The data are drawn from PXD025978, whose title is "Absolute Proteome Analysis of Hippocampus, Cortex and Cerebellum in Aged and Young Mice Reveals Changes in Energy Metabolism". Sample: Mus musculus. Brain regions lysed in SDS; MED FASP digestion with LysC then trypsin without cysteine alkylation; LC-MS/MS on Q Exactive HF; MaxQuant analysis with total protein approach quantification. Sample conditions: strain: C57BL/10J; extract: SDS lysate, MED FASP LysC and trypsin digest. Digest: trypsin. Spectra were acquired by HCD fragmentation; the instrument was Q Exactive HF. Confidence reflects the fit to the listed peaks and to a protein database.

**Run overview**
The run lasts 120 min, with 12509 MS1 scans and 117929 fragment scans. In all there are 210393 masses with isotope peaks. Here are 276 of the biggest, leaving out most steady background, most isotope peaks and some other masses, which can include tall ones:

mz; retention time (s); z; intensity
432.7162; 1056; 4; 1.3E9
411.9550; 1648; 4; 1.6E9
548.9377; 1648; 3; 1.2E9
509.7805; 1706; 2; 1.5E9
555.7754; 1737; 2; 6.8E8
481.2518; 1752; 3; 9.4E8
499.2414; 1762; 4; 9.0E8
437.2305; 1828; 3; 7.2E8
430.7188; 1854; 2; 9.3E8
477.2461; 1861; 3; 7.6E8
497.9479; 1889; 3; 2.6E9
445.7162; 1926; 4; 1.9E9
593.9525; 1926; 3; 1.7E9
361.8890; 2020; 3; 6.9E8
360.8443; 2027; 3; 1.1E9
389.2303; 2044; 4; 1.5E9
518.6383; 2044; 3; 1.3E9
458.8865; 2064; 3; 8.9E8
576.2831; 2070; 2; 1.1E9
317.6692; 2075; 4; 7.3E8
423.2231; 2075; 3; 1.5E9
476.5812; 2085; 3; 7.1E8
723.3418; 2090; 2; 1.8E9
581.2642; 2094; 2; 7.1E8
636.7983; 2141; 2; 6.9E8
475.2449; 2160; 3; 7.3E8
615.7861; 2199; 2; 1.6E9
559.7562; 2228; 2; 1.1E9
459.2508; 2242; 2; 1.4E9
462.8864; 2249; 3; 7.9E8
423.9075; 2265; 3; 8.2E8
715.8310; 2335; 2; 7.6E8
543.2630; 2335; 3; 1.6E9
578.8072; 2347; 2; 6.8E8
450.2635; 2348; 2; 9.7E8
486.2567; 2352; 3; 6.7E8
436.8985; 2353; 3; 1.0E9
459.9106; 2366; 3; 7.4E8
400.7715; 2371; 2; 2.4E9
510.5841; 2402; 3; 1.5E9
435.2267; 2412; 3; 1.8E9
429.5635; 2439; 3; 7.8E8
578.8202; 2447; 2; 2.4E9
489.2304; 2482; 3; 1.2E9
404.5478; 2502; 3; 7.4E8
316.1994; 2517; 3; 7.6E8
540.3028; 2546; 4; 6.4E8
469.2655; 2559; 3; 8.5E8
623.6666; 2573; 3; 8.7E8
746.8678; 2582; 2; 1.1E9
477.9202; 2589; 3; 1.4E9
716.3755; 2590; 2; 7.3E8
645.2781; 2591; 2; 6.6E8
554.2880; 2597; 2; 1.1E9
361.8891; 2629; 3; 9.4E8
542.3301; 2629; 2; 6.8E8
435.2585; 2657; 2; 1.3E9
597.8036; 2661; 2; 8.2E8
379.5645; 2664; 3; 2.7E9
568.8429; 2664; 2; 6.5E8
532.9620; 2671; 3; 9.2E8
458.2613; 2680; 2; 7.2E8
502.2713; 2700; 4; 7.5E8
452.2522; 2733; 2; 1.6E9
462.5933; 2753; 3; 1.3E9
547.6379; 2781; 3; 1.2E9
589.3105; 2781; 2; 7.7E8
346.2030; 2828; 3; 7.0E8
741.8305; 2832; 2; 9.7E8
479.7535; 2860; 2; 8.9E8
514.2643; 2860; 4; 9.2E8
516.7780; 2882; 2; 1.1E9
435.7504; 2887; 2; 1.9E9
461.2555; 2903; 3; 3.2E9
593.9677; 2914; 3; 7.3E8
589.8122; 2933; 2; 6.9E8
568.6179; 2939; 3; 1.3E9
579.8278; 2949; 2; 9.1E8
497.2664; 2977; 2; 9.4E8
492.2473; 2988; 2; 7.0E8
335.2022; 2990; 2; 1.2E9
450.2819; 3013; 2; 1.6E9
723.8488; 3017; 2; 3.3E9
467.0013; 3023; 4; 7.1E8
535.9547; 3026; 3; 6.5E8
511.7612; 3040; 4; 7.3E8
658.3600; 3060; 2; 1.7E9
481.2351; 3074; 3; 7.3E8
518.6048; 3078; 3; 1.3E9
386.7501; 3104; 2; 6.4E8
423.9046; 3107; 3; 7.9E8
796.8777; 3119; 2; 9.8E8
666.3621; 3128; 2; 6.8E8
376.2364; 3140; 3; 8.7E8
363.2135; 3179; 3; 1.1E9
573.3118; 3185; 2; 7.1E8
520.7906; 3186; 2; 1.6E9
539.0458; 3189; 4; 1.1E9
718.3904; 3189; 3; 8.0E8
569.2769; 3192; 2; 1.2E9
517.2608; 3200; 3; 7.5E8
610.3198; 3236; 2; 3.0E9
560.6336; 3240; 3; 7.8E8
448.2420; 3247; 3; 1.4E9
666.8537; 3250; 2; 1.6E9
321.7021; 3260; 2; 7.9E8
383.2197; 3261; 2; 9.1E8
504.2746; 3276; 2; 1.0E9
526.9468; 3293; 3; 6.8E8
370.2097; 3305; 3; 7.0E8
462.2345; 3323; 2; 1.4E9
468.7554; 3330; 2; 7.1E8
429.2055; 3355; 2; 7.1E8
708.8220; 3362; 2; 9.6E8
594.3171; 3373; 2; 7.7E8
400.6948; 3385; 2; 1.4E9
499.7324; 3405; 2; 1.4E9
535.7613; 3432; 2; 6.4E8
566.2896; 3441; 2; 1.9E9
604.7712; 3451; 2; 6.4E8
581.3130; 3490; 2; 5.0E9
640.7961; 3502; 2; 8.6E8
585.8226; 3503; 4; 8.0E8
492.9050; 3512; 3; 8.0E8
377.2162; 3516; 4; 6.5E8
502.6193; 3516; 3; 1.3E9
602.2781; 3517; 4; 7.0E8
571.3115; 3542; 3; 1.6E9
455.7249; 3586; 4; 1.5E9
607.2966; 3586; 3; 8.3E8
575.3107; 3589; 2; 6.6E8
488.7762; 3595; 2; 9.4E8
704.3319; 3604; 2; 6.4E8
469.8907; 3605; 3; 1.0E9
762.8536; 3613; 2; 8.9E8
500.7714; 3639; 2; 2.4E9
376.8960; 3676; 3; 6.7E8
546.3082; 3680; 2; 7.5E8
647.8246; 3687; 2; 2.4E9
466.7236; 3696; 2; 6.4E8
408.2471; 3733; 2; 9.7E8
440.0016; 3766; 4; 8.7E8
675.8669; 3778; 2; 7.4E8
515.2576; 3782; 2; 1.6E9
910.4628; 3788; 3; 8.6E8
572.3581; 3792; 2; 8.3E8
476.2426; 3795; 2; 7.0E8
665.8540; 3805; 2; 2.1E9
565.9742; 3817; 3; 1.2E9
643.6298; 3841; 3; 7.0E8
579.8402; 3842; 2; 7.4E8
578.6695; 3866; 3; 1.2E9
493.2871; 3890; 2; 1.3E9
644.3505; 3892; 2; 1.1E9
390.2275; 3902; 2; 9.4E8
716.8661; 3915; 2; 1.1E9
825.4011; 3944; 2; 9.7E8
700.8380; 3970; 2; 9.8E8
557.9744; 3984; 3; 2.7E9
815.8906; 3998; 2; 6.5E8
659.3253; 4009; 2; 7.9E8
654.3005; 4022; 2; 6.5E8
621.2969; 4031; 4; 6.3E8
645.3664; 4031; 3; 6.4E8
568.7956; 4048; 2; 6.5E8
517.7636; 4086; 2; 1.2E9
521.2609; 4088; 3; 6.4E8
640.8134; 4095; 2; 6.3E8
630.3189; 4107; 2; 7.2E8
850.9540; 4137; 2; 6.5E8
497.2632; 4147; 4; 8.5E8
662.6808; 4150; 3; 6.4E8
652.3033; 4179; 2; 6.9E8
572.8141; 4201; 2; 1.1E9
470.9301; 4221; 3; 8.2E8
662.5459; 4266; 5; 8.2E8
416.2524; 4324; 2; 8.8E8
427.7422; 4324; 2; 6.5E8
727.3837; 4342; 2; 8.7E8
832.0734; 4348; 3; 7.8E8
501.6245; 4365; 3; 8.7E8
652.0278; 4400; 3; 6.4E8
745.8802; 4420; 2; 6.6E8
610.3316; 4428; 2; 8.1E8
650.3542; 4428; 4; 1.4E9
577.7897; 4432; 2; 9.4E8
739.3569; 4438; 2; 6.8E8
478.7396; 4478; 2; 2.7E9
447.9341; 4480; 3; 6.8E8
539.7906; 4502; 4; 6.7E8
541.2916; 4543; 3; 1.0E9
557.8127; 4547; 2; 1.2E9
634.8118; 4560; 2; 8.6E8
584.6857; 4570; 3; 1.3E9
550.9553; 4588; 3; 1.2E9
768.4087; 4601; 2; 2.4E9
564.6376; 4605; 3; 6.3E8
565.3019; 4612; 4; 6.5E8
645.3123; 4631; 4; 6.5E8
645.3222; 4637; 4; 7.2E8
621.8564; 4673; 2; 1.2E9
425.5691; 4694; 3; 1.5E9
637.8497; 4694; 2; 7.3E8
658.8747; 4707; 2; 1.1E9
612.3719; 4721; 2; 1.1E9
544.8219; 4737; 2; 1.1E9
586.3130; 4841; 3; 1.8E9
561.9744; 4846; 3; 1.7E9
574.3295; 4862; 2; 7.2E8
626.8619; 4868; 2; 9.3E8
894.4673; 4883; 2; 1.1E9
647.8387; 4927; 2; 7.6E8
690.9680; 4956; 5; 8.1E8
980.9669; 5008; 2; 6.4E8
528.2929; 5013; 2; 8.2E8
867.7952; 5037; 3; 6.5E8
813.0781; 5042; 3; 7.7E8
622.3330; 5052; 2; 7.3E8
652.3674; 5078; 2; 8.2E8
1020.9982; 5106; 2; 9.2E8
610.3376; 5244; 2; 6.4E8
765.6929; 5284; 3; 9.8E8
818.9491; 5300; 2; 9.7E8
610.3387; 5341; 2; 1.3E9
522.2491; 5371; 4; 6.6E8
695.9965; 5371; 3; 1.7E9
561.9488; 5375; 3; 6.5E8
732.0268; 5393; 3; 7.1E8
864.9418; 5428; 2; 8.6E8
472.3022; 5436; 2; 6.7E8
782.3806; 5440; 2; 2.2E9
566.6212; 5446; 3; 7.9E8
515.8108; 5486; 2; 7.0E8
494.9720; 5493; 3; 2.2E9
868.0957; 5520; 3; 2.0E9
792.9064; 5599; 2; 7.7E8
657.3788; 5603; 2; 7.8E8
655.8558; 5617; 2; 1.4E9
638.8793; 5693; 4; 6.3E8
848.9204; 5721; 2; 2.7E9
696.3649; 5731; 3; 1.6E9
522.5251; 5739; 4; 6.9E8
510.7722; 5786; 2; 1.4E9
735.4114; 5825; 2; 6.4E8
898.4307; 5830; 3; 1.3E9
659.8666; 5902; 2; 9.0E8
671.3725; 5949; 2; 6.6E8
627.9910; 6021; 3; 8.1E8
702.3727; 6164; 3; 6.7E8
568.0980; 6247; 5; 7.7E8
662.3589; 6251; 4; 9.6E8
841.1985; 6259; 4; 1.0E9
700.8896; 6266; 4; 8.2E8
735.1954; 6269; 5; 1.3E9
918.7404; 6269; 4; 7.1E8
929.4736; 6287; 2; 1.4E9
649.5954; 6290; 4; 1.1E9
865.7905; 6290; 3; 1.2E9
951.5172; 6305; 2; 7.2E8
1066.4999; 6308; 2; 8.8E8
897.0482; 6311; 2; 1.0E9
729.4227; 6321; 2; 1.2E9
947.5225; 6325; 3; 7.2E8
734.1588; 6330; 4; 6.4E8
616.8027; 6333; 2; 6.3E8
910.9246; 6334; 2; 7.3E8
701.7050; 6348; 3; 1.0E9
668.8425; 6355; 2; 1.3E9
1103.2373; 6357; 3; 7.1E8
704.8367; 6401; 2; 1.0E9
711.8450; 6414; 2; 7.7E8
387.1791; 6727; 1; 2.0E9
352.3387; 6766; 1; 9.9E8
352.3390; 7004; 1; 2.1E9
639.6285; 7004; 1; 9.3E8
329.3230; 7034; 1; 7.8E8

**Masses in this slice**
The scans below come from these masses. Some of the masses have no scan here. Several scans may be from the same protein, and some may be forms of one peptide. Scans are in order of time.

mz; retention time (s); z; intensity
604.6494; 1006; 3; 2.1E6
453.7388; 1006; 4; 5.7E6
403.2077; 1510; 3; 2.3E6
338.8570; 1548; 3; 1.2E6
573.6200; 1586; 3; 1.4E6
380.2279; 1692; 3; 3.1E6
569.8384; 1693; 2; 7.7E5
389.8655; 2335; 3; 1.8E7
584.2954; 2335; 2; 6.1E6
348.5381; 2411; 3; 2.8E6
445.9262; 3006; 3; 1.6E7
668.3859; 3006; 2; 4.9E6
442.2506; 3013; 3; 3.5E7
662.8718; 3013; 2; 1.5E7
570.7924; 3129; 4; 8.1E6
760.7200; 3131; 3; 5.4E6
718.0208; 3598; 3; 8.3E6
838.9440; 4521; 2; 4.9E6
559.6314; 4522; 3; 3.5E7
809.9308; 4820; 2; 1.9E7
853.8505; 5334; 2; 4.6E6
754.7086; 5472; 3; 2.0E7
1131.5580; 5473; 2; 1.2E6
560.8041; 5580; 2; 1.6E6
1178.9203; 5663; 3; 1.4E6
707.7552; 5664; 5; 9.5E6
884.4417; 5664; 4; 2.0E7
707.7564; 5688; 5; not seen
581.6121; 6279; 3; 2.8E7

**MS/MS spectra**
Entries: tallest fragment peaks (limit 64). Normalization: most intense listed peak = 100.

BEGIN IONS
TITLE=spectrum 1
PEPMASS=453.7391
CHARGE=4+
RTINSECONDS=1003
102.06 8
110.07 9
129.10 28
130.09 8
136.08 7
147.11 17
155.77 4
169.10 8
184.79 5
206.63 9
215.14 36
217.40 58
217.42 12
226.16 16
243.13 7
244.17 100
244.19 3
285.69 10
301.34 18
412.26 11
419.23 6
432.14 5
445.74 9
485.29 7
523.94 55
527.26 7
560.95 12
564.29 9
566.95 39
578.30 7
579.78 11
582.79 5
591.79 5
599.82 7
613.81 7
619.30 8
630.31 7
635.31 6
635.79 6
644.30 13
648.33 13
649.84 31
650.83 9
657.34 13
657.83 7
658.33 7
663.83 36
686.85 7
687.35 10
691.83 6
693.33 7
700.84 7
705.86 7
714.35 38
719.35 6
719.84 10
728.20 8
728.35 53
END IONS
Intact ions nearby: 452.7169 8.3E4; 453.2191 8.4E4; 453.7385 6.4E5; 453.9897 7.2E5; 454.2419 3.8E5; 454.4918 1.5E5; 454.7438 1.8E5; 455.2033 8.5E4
Interpreted peaks: 102.06 E immonium | 129.10 y1-H2O | 130.09 y1-NH3 | 147.11 y1 | 206.63 y4 2+ | 215.14 a2 | 226.16 y2-H2O | 243.13 b2 | 244.17 y2 | 412.26 y4 | 419.23 y13 3+ | 523.94 y17 3+ | 566.95 y18 3+ | 578.30 b12 2+ | 613.81 b13 2+ | 648.33 b14-H2O 2+ | 657.34 b14 2+ | 691.83 b15-H2O 2+ | 700.84 b15 2+
Interpretation: LEGGAERRGASAASSPAPK, good, 95%
From: H1.10 linker histone (H1f10, A0A991ENW0)

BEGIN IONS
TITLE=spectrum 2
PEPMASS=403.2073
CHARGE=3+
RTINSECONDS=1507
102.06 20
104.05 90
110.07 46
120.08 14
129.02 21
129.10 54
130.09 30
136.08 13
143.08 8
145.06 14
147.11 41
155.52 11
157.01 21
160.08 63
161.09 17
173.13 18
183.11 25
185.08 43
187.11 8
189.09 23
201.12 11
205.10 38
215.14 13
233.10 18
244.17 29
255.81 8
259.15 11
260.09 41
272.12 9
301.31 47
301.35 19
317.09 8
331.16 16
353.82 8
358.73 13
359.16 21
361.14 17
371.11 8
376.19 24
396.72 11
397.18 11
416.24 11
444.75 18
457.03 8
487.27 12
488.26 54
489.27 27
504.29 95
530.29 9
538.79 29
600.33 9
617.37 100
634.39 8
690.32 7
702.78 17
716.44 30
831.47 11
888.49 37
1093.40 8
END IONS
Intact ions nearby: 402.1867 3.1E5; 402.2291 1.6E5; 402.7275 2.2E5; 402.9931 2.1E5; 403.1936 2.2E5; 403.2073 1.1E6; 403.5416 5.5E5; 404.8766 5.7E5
Interpreted peaks: 104.05 M immonium | 129.10 y1-H2O | 130.09 y1-NH3 | 145.06 int(SG) | 147.11 y1 | 161.09 int(TS-CO) | 173.13 int(LS-CO) | 183.11 int(LS-H2O) | 189.09 int(TS) | 201.12 int(LS) | 205.10 a2 | 233.10 b2 | 260.09 int(SGD) | 272.12 int(GDV) | 358.73 y6 2+ | 359.16 int(SGDV) | 361.14 int(TSGD) | 416.24 y7 2+ | 444.75 y8 2+ | 487.27 y4-NH3 | 488.26 y9 2+ | 504.29 y4 | 538.79 y10 2+ | 617.37 y5 | 716.44 y6 | 831.47 y7 | 888.49 y8
Interpretation: MTSGDVLSNRK, firm, 99%
From: Golgi-resident adenosine 3',5'-bisphosphate 3'-phosphatase (Bpnt2, Q80V26)

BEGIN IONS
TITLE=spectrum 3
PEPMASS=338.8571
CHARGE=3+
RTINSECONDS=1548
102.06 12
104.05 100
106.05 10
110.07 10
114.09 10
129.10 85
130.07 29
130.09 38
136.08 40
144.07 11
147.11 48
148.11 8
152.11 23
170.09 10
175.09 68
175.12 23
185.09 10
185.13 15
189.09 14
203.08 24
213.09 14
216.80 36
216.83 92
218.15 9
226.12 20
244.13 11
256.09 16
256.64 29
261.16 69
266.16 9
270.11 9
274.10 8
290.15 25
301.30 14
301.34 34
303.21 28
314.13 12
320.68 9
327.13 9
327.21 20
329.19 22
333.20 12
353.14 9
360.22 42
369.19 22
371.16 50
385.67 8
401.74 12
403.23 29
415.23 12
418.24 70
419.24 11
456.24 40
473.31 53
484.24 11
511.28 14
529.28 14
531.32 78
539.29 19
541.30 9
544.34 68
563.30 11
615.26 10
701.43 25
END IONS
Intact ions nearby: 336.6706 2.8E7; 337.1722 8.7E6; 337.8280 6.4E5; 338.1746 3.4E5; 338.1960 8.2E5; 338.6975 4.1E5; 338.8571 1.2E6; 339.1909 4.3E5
Interpreted peaks: 129.10 y1-H2O | 130.09 y1-NH3 | 147.11 y1 | 148.11 y1 isotope | 152.11 y2 2+ | 185.09 a2 | 213.09 b2 | 256.09 int(DTG-H2O) | 266.16 y4 2+ | 274.10 int(DTG) | 303.21 y2 | 314.13 b3 | 353.14 b4-H2O | 371.16 b4 | 401.74 y7 2+ | 418.24 y3 | 456.24 a5 | 484.24 b5 | 531.32 y4 | 701.43 y6
Interpretation: PDTGIIDRK, firm, 99%
From: Mitochondrial amidoxime reducing component 2 (Mtarc2, Q922Q1)

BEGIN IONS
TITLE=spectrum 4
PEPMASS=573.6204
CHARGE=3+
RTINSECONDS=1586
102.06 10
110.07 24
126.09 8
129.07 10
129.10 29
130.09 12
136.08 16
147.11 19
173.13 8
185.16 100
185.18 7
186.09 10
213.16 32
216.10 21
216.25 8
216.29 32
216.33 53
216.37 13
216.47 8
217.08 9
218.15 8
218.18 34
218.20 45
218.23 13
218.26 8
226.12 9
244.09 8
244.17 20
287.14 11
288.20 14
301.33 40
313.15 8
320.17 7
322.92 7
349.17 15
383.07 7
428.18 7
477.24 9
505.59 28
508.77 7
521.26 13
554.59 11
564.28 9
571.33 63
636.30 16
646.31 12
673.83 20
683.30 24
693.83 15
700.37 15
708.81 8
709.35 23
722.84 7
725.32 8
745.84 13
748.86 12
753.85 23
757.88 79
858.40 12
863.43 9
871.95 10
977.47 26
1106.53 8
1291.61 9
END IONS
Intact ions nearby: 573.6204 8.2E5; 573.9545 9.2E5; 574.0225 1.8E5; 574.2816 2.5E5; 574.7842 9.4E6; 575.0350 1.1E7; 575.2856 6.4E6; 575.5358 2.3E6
Interpreted peaks: 102.06 E immonium | 129.10 y1-H2O | 130.09 y1-NH3 | 136.08 Y immonium | 147.11 y1 | 185.16 a2 | 213.16 b2 | 287.14 int(TNA) | 571.33 y5 | 646.31 y11 2+ | 700.37 y6 | 753.85 y13 2+ | 863.43 y7 | 977.47 y8 | 1106.53 y9 | 1291.61 y11
Interpretation: VITNANENYEPRNGK, firm, 99%
From: Complement C1q subcomponent subunit B (C1qb, P14106)

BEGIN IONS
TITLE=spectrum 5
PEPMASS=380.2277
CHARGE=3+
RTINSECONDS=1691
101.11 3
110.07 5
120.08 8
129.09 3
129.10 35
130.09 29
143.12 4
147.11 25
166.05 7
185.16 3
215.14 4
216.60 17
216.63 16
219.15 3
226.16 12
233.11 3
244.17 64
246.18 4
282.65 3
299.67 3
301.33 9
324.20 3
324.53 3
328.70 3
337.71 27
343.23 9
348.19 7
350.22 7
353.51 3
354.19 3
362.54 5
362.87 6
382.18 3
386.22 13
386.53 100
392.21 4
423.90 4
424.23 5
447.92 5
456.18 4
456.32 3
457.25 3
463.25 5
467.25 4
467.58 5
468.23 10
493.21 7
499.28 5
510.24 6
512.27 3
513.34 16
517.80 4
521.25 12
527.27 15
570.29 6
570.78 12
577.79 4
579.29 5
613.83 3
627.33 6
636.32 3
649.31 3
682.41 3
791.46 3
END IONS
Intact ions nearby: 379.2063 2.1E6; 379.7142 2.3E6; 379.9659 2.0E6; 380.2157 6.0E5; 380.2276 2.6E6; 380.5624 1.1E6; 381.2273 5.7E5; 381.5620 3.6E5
Interpreted peaks: 101.11 K immonium | 129.10 y1-H2O | 130.09 y1-NH3 | 147.11 y1 | 226.16 y2-H2O | 244.17 y2 | 343.23 y3 | 382.18 b4-NH3 | 456.32 y4 | 499.28 a5 | 510.24 b5-NH3 | 513.34 y5 | 527.27 b5
Interpretation: NARGQVGLVPK, firm, 99%
From: Cytoplasmic protein NCK2 (Nck2, O55033)

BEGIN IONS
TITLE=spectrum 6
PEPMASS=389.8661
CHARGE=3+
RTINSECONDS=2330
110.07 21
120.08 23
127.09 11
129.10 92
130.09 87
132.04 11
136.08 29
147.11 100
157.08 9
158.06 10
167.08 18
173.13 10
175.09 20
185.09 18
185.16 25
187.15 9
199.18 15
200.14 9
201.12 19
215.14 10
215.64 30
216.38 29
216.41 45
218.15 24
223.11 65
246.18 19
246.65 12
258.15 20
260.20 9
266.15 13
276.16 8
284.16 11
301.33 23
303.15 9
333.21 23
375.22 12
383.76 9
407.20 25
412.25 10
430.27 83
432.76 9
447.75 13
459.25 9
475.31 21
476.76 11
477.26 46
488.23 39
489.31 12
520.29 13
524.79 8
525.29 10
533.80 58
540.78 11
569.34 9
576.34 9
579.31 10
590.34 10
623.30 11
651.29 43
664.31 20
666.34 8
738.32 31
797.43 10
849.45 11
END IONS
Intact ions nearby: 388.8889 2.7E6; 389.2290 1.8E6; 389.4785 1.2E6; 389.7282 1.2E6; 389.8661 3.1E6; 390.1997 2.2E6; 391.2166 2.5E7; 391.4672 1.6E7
Interpreted peaks: 129.10 y1-H2O | 130.09 y1-NH3 | 136.08 Y immonium | 147.11 y1 | 215.64 y4 2+ | 223.11 a2 | 246.18 y2 | 266.15 int(PSV-H2O) | 284.16 int(PSV) | 303.15 b5-H2O 2+ | 333.21 y3 | 407.20 b3 | 412.25 y4-H2O | 430.27 y4 | 459.25 y8 2+ | 488.23 int(RLCD) | 520.29 b4 | 540.78 y9 2+ | 623.30 b5 | 738.32 b6
Interpretation: SYRLCDPSVK, firm, 99%
From: Mitochondrial amidoxime reducing component 2 (Mtarc2, Q922Q1)

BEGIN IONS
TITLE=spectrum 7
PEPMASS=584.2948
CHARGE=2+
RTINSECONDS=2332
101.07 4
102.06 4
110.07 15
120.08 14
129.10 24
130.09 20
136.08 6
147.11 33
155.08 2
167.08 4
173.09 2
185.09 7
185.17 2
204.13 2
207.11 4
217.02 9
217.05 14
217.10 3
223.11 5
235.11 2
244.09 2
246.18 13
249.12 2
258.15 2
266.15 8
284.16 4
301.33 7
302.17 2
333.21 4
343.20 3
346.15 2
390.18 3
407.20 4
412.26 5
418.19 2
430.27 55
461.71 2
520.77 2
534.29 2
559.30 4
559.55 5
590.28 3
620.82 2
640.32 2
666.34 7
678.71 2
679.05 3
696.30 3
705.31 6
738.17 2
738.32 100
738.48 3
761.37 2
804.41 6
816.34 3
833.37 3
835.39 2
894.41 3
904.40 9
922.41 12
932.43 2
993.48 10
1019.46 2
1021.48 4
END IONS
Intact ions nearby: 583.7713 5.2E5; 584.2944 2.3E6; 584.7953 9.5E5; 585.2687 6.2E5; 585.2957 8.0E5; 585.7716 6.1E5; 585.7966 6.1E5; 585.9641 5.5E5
Same neutral mass as scan 6, at another charge and at about the same time. The peaks in common include scan 6's b3, b6, y1, y2, y3 and y4.
Interpreted peaks: 129.10 y1-H2O | 130.09 y1-NH3 | 136.08 Y immonium | 147.11 y1 | 167.08 int(PS-H2O) | 185.09 int(PS) | 217.10 int(LC) | 223.11 a2 | 246.18 y2 | 266.15 int(PSV-H2O) | 284.16 int(PSV) | 333.21 y3 | 407.20 b3 | 412.26 y4-H2O | 418.19 b7 2+ | 430.27 y4 | 461.71 b8 2+ | 738.32 b6 | 894.41 a8 | 904.40 b8-H2O | 922.41 b8 | 993.48 a9 | 1021.48 b9
Interpretation: SYRLCDPSVK, firm, 99%
From: Mitochondrial amidoxime reducing component 2 (Mtarc2, Q922Q1)
Likely co-fragmented peptide: FSVQDAENEK/2 at m/z 583.77, with 235.11 b2 | 590.28 y5 | 705.31 y6 | 833.37 y7 | 932.43 y8 | 1019.46 y9

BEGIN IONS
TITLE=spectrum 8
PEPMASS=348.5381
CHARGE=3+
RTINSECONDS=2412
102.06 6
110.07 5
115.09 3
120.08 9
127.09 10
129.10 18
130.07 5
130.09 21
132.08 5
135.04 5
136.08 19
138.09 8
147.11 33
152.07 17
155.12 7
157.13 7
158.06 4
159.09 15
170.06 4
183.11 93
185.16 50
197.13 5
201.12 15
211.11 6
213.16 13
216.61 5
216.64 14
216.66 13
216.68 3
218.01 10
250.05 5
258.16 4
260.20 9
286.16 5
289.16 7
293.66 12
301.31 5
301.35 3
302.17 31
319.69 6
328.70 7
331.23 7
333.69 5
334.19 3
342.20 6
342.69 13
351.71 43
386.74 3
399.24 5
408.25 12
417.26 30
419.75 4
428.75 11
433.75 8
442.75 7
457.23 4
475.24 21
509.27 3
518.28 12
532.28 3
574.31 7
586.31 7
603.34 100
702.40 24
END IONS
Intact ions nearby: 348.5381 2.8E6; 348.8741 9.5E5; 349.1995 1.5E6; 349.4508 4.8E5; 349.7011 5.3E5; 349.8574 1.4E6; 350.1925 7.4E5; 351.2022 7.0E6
Interpreted peaks: 102.06 a1 | 129.10 y1-H2O | 130.09 y1-NH3 | 147.11 y1 | 159.09 W immonium | 185.16 int(VI-CO) | 201.12 a2 | 211.11 b2-H2O | 213.16 int(VI) | 258.16 int(VW-CO) | 286.16 int(VW) | 293.66 y4-NH3 2+ | 302.17 y4 2+ | 342.20 b3 | 351.71 y5 2+ | 399.24 int(IVW) | 408.25 y6 2+ | 417.26 y3 | 457.23 int(WNR) | 586.31 y4-NH3 | 603.34 y4 | 702.40 y5
Interpretation: EVIVWNRK, firm, 99%
From: Golgi-resident adenosine 3',5'-bisphosphate 3'-phosphatase (Bpnt2, Q80V26)

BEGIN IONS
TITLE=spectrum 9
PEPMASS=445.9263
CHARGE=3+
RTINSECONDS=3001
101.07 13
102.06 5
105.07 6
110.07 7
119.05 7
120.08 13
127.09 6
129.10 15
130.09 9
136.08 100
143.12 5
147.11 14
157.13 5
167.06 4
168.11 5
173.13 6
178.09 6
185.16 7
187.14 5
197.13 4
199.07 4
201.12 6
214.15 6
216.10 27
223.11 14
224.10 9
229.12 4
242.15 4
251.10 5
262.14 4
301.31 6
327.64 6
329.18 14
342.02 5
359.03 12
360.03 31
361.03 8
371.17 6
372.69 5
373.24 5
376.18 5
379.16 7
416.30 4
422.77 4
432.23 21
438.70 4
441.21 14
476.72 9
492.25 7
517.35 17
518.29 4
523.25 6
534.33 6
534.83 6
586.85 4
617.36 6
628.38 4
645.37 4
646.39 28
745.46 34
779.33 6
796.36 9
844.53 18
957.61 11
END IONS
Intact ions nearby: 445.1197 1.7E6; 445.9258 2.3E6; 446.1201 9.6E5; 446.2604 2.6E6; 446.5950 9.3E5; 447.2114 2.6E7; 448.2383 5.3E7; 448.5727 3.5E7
Interpreted peaks: 101.07 Q immonium | 102.06 E immonium | 129.10 y1-H2O | 130.09 y1-NH3 | 136.08 Y immonium | 147.11 y1 | 201.12 int(VE-CO) | 214.15 int(QL-CO) | 216.10 int(SQ) | 223.11 a2 | 229.12 int(VE) | 242.15 int(QL) | 251.10 b2 | 329.18 int(SQL) | 379.16 b3 | 416.30 y3 | 422.77 y7 2+ | 492.25 b4 | 517.35 y4 | 534.33 y9-H2O 2+ | 534.83 y9-H2O 2+ isotope | 586.85 y10 2+ | 628.38 y5-H2O | 646.39 y5 | 745.46 y6 | 844.53 y7 | 957.61 y8
Interpretation: YSQLVVETIRK, firm, 99%
From: H1.10 linker histone (H1f10, A0A991ENW0)

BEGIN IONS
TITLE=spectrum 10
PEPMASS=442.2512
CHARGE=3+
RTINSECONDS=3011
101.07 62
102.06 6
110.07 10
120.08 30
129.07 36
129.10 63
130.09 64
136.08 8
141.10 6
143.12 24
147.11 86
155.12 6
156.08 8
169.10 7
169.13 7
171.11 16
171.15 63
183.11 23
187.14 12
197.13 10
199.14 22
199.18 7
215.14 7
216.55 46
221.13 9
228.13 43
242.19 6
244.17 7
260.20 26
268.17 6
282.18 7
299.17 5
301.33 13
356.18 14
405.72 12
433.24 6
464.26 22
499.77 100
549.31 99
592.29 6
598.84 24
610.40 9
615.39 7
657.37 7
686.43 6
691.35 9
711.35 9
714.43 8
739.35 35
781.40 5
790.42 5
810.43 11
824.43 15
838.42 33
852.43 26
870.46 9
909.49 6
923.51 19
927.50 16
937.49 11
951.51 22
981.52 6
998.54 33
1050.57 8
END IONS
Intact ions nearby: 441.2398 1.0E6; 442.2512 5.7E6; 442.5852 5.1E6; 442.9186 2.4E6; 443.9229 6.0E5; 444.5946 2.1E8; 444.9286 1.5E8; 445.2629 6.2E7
Interpreted peaks: 101.07 a2 | 120.08 F immonium | 129.07 b2 | 129.10 y1-H2O | 130.09 y1-NH3 | 136.08 Y immonium | 143.12 int(AV-CO) | 147.11 y1 | 171.11 int(AV) | 171.15 int(VV-CO) | 199.14 int(VV) | 228.13 b3 | 242.19 y2-H2O | 260.20 y2 | 464.26 y8 2+ | 499.77 y9 2+ | 549.31 y10 2+ | 598.84 y11 2+ | 909.49 y8-H2O | 927.50 y8 | 981.52 y9-NH3 | 998.54 y9
Interpretation: GAVVAGSRGYFLK, firm, 99%
From: Serine--tRNA ligase, cytoplasmic (Sars1, P26638)

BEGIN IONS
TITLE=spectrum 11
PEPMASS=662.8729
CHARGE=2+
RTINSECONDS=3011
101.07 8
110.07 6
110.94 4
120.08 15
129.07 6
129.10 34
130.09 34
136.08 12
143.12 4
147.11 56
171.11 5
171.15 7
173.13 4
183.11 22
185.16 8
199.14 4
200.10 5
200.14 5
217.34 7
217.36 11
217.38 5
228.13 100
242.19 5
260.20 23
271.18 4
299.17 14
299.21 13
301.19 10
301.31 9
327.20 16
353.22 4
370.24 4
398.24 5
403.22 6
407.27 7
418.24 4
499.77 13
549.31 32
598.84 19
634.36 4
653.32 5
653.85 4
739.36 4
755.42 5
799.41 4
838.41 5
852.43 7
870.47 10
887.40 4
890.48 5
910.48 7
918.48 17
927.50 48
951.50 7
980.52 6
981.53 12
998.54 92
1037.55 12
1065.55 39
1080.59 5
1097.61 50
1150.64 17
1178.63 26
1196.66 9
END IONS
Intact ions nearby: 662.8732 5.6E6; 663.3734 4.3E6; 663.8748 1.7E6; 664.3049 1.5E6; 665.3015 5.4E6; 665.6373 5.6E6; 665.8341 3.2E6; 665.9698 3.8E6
Same neutral mass as scan 10, at another charge and at about the same time. The peaks in common include that scan's b3, y1, y2, y8, y9, y9 2+, y10 2+ and y11 2+.
Interpreted peaks: 101.07 a2 | 120.08 F immonium | 129.07 b2 | 129.10 y1-H2O | 130.09 y1-NH3 | 136.08 Y immonium | 143.12 int(AV-CO) | 147.11 y1 | 171.11 int(AV) | 171.15 int(VV-CO) | 199.14 int(VV) | 200.14 a3 | 228.13 b3 | 242.19 y2-H2O | 260.20 y2 | 299.21 a4 | 327.20 b4 | 370.24 a5 | 398.24 b5 | 407.27 y3 | 499.77 y9 2+ | 549.31 y10 2+ | 598.84 y11 2+ | 634.36 y12 2+ | 755.42 b9 | 890.48 a10 | 910.48 y8-NH3 | 918.48 b10 | 927.50 y8 | 980.52 y9-H2O | 998.54 y9 | 1037.55 a11 | 1065.55 b11 | 1080.59 y10-NH3 | 1097.61 y10 | 1150.64 a12 | 1178.63 b12
Interpretation: GAVVAGSRGYFLK, firm, 99%
From: Serine--tRNA ligase, cytoplasmic (Sars1, P26638)

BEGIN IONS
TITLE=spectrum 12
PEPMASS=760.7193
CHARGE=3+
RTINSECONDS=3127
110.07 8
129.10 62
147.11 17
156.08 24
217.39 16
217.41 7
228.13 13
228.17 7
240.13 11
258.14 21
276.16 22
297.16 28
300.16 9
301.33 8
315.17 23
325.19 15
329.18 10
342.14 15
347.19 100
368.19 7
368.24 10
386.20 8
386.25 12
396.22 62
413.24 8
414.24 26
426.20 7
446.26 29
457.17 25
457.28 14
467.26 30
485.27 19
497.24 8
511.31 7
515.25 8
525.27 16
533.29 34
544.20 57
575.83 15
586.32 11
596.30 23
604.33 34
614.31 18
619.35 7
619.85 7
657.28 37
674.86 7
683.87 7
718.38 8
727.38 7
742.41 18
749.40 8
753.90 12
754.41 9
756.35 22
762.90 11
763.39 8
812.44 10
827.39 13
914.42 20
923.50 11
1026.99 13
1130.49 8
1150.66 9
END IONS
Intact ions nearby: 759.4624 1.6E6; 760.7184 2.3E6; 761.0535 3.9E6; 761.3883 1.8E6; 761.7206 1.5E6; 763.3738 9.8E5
Interpreted peaks: 110.07 H immonium | 156.08 y1 | 228.17 b2 | 240.13 int(SAV-H2O) | 258.14 int(SAV) | 342.14 y3 | 457.17 y4 | 511.31 b10 2+ | 544.20 y5 | 575.83 b11 2+ | 619.35 b12 2+ | 657.28 y6 | 674.86 b13-H2O 2+ | 683.87 b13 2+ | 718.38 b14-H2O 2+ | 727.38 b14 2+ | 753.90 b15-H2O 2+ | 756.35 y7 | 762.90 b15 2+ | 812.44 b16 2+ | 827.39 y8 | 914.42 y9 | 1026.99 y20 2+ | 1130.49 y11 | 1150.66 b11
Interpretation: KVPRLPATSAESESAVISDGEH, firm, 99%
From: Hydroxymethylglutaryl-coenzyme A synthase C-terminal domain-containing protein (Hmgcs1, Q3UJQ2)

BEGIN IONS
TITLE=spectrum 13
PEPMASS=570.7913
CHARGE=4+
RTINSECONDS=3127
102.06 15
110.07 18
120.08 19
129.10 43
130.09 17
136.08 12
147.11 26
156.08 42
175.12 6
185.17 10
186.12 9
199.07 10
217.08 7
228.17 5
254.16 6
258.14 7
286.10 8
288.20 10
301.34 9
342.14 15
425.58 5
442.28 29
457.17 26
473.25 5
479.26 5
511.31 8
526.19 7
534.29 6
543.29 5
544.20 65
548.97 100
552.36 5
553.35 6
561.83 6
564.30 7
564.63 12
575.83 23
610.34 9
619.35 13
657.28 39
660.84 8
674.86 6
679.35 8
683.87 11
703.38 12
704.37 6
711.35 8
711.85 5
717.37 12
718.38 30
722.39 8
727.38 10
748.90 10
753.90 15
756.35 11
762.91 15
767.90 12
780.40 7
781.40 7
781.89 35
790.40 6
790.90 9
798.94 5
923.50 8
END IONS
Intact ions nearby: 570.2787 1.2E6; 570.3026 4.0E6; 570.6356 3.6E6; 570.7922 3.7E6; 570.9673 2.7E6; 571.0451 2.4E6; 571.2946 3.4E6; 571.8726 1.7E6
Same neutral mass as scan 12, in a different charge state and at about the same time. Recurring here: scan 12's b14 2+, b15 2+, y1, y3, y4, y5, y6 and y7.
Interpreted peaks: 102.06 E immonium | 110.07 H immonium | 156.08 y1 | 228.17 b2 | 258.14 int(SAV) | 342.14 y3 | 457.17 y4 | 511.31 b10 2+ | 526.19 y5-H2O | 544.20 y5 | 575.83 b11 2+ | 610.34 b12-H2O 2+ | 619.35 b12 2+ | 657.28 y6 | 674.86 b13-H2O 2+ | 683.87 b13 2+ | 718.38 b14-H2O 2+ | 727.38 b14 2+ | 753.90 b15-H2O 2+ | 756.35 y7 | 762.91 b15 2+
Interpretation: KVPRLPATSAESESAVISDGEH, firm, 99%
From: Hydroxymethylglutaryl-coenzyme A synthase C-terminal domain-containing protein (Hmgcs1, Q3UJQ2)

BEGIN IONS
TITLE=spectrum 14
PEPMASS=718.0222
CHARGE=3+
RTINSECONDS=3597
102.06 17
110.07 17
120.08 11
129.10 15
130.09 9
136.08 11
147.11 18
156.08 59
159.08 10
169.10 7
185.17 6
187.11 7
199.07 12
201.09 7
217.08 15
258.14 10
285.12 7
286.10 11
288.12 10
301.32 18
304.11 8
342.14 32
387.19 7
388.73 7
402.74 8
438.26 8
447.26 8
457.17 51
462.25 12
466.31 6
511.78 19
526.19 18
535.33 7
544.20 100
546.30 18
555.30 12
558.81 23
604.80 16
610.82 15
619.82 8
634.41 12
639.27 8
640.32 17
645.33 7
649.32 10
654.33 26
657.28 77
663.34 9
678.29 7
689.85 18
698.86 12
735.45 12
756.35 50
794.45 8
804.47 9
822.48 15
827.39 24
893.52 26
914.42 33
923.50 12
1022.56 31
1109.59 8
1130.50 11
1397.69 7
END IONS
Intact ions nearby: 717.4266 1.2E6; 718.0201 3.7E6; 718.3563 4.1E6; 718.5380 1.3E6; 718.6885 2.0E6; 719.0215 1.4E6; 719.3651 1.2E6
Compared with scan 12, the neutral mass is about 128.09 Da lighter. Recurring here: scan 12's y3, y4, y5, y6, y7, y8, y9 and y11. Shifted by that mass, divided by the ion's charge: scan 12's b10 2+ to 447.26 (b9 2+ here), b11 to 1022.56 (b10 here), b11 2+ to 511.78 (b10 2+ here), b12 2+ to 555.30 (b11 2+ here), b13 2+ to 619.82 (b12 2+ here).
Interpreted peaks: 102.06 E immonium | 110.07 H immonium | 156.08 y1 | 159.08 int(SA) | 169.10 int(PA) | 199.07 int(ES-H2O) | 201.09 int(AE) | 217.08 int(ES) | 258.14 int(SAV) | 285.12 y2 | 286.10 int(SES-H2O) | 288.12 int(SAE) | 304.11 int(SES) | 342.14 y3 | 402.74 b8-H2O 2+ | 438.26 b9-H2O 2+ | 447.26 b9 2+ | 457.17 y4 | 466.31 b4 | 511.78 b10 2+ | 526.19 y5-H2O | 535.33 int(PRLPA) | 544.20 y5 | 546.30 b11-H2O 2+ | 555.30 b11 2+ | 610.82 b12-H2O 2+ | 619.82 b12 2+ | 634.41 b6 | 639.27 y6-H2O | 654.33 b13-H2O 2+ | 657.28 y6 | 663.34 b13 2+ | 689.85 b14-H2O 2+ | 698.86 b14 2+ | 735.45 b7 | 756.35 y7 | 804.47 b8-H2O | 822.48 b8 | 827.39 y8 | 893.52 b9 | 914.42 y9 | 1022.56 b10 | 1109.59 b11 | 1130.50 y11
Interpretation: VPRLPATSAESESAVISDGEH, firm, 99%
From: Hydroxymethylglutaryl-coenzyme A synthase C-terminal domain-containing protein (Hmgcs1, Q3UJQ2)

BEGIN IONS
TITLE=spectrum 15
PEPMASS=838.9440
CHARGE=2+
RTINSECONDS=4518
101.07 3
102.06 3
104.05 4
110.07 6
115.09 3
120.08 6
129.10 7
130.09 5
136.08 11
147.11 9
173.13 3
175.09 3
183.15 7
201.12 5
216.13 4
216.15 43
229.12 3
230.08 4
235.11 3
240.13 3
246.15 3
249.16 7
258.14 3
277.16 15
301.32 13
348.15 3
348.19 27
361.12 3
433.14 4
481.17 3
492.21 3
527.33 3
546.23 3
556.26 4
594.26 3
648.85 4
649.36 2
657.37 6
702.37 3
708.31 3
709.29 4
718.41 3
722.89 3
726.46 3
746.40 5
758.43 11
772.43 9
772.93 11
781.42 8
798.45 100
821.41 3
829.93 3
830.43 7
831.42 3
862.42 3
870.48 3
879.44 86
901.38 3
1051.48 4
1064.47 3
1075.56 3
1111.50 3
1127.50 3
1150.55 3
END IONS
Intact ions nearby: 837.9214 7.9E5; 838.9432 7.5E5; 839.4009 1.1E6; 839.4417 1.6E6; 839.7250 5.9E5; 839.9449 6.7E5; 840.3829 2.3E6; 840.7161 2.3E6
Interpreted peaks: 104.05 M immonium | 136.08 Y immonium | 173.13 int(SL-CO) | 201.12 int(SL) | 240.13 b3-H2O | 258.14 b3 | 527.33 b5 | 648.85 b12-NH3 2+ | 657.37 b12 2+ | 722.89 b13 2+ | 746.40 int(PVYRMV) | 772.43 b14 2+ | 772.93 b14 2+ isotope | 781.42 b8-NH3 | 798.45 b8 | 829.93 parent-H2O 2+ | 830.43 parent-NH3 2+ | 862.42 y7-NH3 | 879.44 y7 | 1051.48 y9 | 1150.55 y10
Interpretation: LGSLRVGDPVYRMVD, firm, 99%
From: Mitochondrial amidoxime reducing component 2 (Mtarc2, Q922Q1)

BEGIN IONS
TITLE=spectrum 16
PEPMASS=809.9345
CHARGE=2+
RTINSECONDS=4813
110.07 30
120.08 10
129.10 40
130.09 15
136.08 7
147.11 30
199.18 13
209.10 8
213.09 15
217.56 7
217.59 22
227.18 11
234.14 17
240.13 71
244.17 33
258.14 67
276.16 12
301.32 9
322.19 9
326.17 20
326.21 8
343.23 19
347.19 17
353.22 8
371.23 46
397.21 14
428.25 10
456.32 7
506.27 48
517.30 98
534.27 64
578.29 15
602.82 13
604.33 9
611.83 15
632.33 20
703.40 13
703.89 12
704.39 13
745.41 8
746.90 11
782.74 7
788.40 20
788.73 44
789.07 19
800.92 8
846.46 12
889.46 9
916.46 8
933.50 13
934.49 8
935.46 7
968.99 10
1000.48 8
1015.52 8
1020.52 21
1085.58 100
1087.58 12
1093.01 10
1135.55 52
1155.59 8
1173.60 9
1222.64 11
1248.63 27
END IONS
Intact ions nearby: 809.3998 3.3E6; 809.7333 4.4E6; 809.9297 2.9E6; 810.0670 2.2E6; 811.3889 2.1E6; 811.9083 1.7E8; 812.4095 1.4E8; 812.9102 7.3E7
Interpreted peaks: 129.10 y1-H2O | 130.09 y1-NH3 | 147.11 y1 | 234.14 y2 | 240.13 b3-H2O | 258.14 b3 | 326.17 int(IDP) | 343.23 a4 | 353.22 b4-H2O | 371.23 b4 | 517.30 y5 | 632.33 y6 | 745.41 y7 | 800.92 parent-H2O 2+ | 846.46 y8 | 916.46 y9-NH3 | 933.50 y9 | 1020.52 y10 | 1135.55 y11 | 1248.63 y12
Interpretation: GSLLIDSSTIDPSVSK, good, 90%
From: 3-hydroxyisobutyrate dehydrogenase, mitochondrial (Hibadh, Q99L13)

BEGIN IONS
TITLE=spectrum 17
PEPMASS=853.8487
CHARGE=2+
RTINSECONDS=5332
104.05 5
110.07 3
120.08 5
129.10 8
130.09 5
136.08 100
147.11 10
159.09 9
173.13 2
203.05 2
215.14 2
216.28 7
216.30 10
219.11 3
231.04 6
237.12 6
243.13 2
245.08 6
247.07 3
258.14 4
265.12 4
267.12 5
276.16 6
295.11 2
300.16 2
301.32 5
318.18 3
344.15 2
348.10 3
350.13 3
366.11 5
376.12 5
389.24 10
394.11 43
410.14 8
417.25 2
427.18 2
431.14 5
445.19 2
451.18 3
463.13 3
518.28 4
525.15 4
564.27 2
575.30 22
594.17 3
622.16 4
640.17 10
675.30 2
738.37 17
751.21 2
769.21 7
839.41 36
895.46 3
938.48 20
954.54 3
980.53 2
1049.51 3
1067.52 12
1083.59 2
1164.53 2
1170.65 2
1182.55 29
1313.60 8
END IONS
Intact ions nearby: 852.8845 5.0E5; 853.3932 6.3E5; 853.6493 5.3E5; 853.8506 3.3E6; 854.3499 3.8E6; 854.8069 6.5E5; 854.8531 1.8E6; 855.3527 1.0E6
Interpreted peaks: none
Interpretation: unassigned

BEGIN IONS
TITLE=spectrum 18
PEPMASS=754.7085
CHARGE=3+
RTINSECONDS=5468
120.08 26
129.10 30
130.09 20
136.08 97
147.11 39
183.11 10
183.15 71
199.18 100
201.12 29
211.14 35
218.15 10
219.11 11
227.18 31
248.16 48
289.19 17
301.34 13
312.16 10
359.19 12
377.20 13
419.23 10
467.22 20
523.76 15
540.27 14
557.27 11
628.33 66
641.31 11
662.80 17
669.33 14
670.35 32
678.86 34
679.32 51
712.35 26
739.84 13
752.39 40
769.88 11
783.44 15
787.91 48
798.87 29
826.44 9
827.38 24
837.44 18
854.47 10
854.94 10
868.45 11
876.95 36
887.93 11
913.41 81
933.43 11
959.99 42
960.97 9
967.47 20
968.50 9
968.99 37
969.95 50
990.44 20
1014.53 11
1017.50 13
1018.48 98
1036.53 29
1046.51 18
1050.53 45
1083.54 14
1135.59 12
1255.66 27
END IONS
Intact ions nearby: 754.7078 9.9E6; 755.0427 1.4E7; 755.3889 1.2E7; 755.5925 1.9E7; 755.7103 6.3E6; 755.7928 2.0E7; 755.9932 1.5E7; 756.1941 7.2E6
Interpreted peaks: 129.10 y1-H2O | 130.09 y1-NH3 | 136.08 Y immonium | 147.11 y1 | 183.15 int(LP-CO) | 199.18 a2 | 211.14 int(LP) | 227.18 b2 | 248.16 y2 | 312.16 y5-H2O 2+ | 359.19 y3-H2O | 377.20 y3 | 540.27 y4 | 628.33 b11-NH3 2+ | 641.31 y5 | 679.32 y17 3+ | 712.35 y6 | 798.87 y13 2+ | 827.38 y7 | 913.41 y15 2+ | 969.95 y16 2+ | 990.44 y8 | 1018.48 y17 2+
Interpretation: LLPLNDCRYALYDATYETK, firm, 99%
From: Cofilin-2 (Cfl2, P45591)

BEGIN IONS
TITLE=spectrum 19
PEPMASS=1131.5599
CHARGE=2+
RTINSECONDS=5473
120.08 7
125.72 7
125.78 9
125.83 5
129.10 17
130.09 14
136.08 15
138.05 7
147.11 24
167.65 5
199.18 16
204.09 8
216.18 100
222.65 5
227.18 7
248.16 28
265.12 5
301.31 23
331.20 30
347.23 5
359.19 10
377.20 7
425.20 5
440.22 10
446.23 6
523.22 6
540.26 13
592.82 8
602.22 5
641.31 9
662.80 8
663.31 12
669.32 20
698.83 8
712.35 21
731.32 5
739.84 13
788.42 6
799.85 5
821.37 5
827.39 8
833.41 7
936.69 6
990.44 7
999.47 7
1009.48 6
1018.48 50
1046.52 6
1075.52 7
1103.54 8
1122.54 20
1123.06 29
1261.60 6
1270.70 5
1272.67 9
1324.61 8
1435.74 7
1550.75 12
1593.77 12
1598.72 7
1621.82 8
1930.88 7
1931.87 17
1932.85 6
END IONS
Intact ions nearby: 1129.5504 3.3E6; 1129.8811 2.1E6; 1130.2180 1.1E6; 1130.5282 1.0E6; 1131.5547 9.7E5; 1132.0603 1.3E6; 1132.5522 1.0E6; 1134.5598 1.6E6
Same neutral mass as scan 18, at another charge and at about the same time. The peaks in common include that scan's y2, y3, y4, y5, y6, y7, y8 and y17 2+.
Interpreted peaks: 129.10 y1-H2O | 130.09 y1-NH3 | 136.08 Y immonium | 147.11 y1 | 199.18 a2 | 227.18 b2 | 248.16 y2 | 265.12 int(TY) | 359.19 y3-H2O | 377.20 y3 | 440.22 int(PLND) | 540.26 y4 | 641.31 y5 | 669.32 y11 2+ | 712.35 y6 | 827.39 y7 | 990.44 y8 | 999.47 b17-NH3 2+ | 1009.48 y17-H2O 2+ | 1018.48 y17 2+ | 1122.54 parent-H2O 2+ | 1123.06 parent-NH3 2+ | 1272.67 b11 | 1435.74 b12 | 1550.75 b13 | 1621.82 b14
Interpretation: LLPLNDCRYALYDATYETK, firm, 99%
From: Cofilin-2 (Cfl2, P45591)

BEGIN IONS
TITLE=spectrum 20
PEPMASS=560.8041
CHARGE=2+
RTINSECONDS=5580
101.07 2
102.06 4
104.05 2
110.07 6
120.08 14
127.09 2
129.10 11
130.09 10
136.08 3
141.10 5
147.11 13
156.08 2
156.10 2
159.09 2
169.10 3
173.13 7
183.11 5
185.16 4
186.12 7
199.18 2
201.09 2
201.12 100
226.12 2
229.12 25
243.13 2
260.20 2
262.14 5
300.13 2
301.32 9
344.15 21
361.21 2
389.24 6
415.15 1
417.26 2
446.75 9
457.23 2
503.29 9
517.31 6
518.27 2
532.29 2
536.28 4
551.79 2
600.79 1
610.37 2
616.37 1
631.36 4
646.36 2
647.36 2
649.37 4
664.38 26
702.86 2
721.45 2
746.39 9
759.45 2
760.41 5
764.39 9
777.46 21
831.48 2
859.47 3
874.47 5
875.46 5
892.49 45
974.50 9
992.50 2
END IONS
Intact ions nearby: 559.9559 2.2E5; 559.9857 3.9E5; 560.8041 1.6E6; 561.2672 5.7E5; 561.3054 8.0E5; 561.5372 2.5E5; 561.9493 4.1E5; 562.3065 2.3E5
Interpreted peaks: 120.08 F immonium | 129.10 y1-H2O | 130.09 y1-NH3 | 147.11 y1 | 201.12 a2 | 229.12 b2 | 262.14 y2 | 344.15 b3 | 361.21 y3 | 389.24 y6 2+ | 417.26 int(LFR) | 446.75 y7 2+ | 457.23 b4 | 503.29 y8 2+ | 517.31 y4 | 518.27 int(FRVD) | 532.29 int(DLFR) | 646.36 y5-H2O | 647.36 y5-NH3 | 664.38 y5 | 759.45 y6-H2O | 760.41 b6 | 777.46 y6 | 859.47 b7 | 874.47 y7-H2O | 875.46 y7-NH3 | 892.49 y7 | 974.50 b8
Interpretation: DLDLFRVDK, firm, 99%
From: Serine--tRNA ligase, cytoplasmic (Sars1, P26638)

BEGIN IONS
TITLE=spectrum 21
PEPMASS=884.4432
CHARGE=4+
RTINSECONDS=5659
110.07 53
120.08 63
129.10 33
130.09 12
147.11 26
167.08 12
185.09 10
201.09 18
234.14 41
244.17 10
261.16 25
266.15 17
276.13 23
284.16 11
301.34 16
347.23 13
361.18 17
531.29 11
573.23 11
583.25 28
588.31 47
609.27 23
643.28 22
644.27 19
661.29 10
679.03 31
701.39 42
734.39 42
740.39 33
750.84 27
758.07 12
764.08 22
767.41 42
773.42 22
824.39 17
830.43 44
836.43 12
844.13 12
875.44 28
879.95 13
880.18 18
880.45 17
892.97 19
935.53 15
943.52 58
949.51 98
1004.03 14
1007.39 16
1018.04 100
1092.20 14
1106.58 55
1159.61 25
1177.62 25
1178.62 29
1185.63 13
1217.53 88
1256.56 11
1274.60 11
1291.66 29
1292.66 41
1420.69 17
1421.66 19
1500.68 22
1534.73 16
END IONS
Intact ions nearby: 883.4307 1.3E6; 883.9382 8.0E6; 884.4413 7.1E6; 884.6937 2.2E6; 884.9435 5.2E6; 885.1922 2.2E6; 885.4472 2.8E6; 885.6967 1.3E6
Interpreted peaks: 110.07 H immonium | 120.08 F immonium | 129.10 y1-H2O | 130.09 y1-NH3 | 147.11 y1 | 167.08 int(PS-H2O) | 185.09 int(PS) | 201.09 int(EA) | 261.16 y2 | 266.15 int(PSV-H2O) | 284.16 int(PSV) | 609.27 y11 2+ | 679.03 b17 3+ | 740.39 b19 3+ | 750.84 y14 2+ | 773.42 b20 3+ | 836.43 b14 2+ | 879.95 parent-H2O 4+ | 880.18 parent-NH3 4+ | 892.97 b15 2+ | 949.51 b16 2+ | 1007.39 y9 | 1018.04 b17 2+ | 1092.20 b29 3+ | 1159.61 b20 2+ | 1217.53 y11 | 1500.68 y14
Interpretation: LEAERFENLREIGNLLHPSVPISNDEDADNK, good, 90%
From: Serine--tRNA ligase, cytoplasmic (Sars1, P26638)

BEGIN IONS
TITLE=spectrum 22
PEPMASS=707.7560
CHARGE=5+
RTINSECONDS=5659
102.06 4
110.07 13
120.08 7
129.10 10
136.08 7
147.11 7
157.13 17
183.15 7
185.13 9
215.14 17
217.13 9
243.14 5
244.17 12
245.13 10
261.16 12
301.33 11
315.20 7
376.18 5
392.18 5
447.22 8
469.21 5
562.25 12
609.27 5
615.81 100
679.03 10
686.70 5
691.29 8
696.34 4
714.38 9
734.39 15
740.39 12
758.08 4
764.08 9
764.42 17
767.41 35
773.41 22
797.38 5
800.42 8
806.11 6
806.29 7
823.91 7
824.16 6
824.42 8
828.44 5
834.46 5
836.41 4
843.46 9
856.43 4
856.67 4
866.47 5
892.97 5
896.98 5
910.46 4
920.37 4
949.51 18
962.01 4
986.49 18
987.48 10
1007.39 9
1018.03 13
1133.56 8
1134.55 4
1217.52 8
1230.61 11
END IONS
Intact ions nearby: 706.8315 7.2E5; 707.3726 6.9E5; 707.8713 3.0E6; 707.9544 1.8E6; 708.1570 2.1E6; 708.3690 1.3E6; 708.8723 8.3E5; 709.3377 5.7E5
Same neutral mass as scan 21, in a different charge state and at about the same time. Recurring here: that scan's b17 3+, b19 3+, b20 3+, y1, y2, y9, y11 and y11 2+.
Interpreted peaks: 102.06 E immonium | 110.07 H immonium | 120.08 F immonium | 129.10 y1-H2O | 147.11 y1 | 215.14 a2 | 243.14 b2 | 261.16 y2 | 376.18 y3 | 447.22 y4 | 562.25 y5 | 609.27 y11 2+ | 679.03 b17 3+ | 691.29 y6 | 740.39 b19 3+ | 773.41 b20 3+ | 836.41 b14 2+ | 843.46 b22 3+ | 892.97 b15 2+ | 920.37 y8 | 949.51 b16 2+ | 1007.39 y9 | 1018.03 b17 2+ | 1217.52 y11
Interpretation: LEAERFENLREIGNLLHPSVPISNDEDADNK, firm, 99%
From: Serine--tRNA ligase, cytoplasmic (Sars1, P26638)
Likely co-fragmented peptide: ALPFWNEEIAPK/2 at m/z 707.87, with 185.13 b2 | 244.17 y2 | 315.20 y3 | 800.42 y7 | 986.49 y8 | 1133.56 y9 | 1230.61 y10

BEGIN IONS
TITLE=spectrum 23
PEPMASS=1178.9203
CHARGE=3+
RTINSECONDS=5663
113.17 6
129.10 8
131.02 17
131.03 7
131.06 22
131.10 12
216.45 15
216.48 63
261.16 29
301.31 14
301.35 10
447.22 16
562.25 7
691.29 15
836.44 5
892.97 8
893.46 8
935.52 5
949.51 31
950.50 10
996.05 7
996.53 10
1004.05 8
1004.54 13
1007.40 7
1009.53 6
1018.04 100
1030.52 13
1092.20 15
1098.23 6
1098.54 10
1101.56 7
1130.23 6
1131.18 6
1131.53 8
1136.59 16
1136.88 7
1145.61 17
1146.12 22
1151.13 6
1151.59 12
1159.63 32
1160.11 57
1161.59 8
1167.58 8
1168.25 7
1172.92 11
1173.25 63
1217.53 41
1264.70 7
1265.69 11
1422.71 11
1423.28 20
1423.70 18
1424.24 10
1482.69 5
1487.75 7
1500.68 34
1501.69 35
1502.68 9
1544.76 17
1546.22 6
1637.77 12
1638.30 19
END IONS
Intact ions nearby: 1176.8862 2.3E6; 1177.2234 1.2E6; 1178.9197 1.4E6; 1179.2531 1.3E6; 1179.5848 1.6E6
The same neutral mass as scan 22, in a different charge state and at about the same time. Recurring here: scan 22's b16 2+, b17 2+, y2, y4, y5, y6, y9 and y11.
Interpreted peaks: 129.10 y1-H2O | 261.16 y2 | 447.22 y4 | 562.25 y5 | 691.29 y6 | 836.44 b14 2+ | 892.97 b15 2+ | 949.51 b16 2+ | 1007.40 y9 | 1009.53 b17-NH3 2+ | 1018.04 b17 2+ | 1101.56 b19-NH3 2+ | 1159.63 b20 2+ | 1172.92 parent-H2O 3+ | 1173.25 parent-NH3 3+ | 1217.53 y11 | 1264.70 b22 2+ | 1422.71 b25 2+ | 1482.69 y14-H2O | 1500.68 y14 | 1501.69 y14 isotope | 1544.76 b27 2+ | 1637.77 y15 | 1638.30 y29-NH3 2+
Interpretation: LEAERFENLREIGNLLHPSVPISNDEDADNK, good, 90%
From: Serine--tRNA ligase, cytoplasmic (Sars1, P26638)

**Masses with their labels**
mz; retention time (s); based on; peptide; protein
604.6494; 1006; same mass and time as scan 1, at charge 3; LEGGAERRGASAASSPAPK; H1f10
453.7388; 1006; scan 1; LEGGAERRGASAASSPAPK; H1f10
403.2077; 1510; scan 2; MTSGDVLSNRK; Bpnt2
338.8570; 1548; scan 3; PDTGIIDRK; Mtarc2
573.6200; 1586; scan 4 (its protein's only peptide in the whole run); VITNANENYEPRNGK; C1qb (rests on one peptide)
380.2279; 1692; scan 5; NARGQVGLVPK; Nck2
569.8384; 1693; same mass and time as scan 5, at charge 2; NARGQVGLVPK; Nck2
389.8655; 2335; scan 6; SYRLCDPSVK; Mtarc2
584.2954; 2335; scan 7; SYRLCDPSVK; Mtarc2
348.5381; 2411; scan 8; EVIVWNRK; Bpnt2
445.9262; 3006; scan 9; YSQLVVETIRK; H1f10
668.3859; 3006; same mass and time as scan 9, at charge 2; YSQLVVETIRK; H1f10
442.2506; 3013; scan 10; GAVVAGSRGYFLK; Sars1
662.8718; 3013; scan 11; GAVVAGSRGYFLK; Sars1
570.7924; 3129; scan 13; KVPRLPATSAESESAVISDGEH; Hmgcs1
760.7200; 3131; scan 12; KVPRLPATSAESESAVISDGEH; Hmgcs1
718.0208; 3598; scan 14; VPRLPATSAESESAVISDGEH; Hmgcs1
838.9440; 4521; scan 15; LGSLRVGDPVYRMVD; Mtarc2
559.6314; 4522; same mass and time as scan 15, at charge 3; LGSLRVGDPVYRMVD; Mtarc2
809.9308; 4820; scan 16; GSLLIDSSTIDPSVSK; Hibadh
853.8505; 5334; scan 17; unknown; -
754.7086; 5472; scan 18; LLPLNDCRYALYDATYETK; Cfl2
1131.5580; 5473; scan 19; LLPLNDCRYALYDATYETK; Cfl2
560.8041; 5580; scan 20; DLDLFRVDK; Sars1
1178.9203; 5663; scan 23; LEAERFENLREIGNLLHPSVPISNDEDADNK; Sars1
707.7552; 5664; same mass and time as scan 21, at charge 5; LEAERFENLREIGNLLHPSVPISNDEDADNK; Sars1
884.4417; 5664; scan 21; LEAERFENLREIGNLLHPSVPISNDEDADNK; Sars1
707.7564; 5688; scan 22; LEAERFENLREIGNLLHPSVPISNDEDADNK; Sars1
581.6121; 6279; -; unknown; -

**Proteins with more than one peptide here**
- Scans 1 and 9: 2 peptides of H1.10 linker histone (H1f10, A0A991ENW0). These scans cover residues 98-108 and 171-189 of its 239 residues.
- Scans 2 and 8: 2 peptides of Golgi-resident adenosine 3',5'-bisphosphate 3'-phosphatase (Bpnt2, Q80V26). These scans cover residues 104-114 and 140-147 of its 356 residues.
- Scans 3, 6, 7 and 15: 3 peptides of Mitochondrial amidoxime reducing component 2 (Mtarc2, Q922Q1). These scans cover residues 281-289, 297-306 and 324-338 of its 338 residues.
- Scans 10, 11, 20, 21, 22 and 23: 3 peptides of Serine--tRNA ligase, cytoplasmic (Sars1, P26638). These scans cover residues 4-12, 124-154 and 185-197 of its 512 residues.
- Scans 12, 13 and 14: 2 peptides of Hydroxymethylglutaryl-coenzyme A synthase C-terminal domain-containing protein (Hmgcs1, Q3UJQ2). These scans cover residues 84-105 of its 105 residues.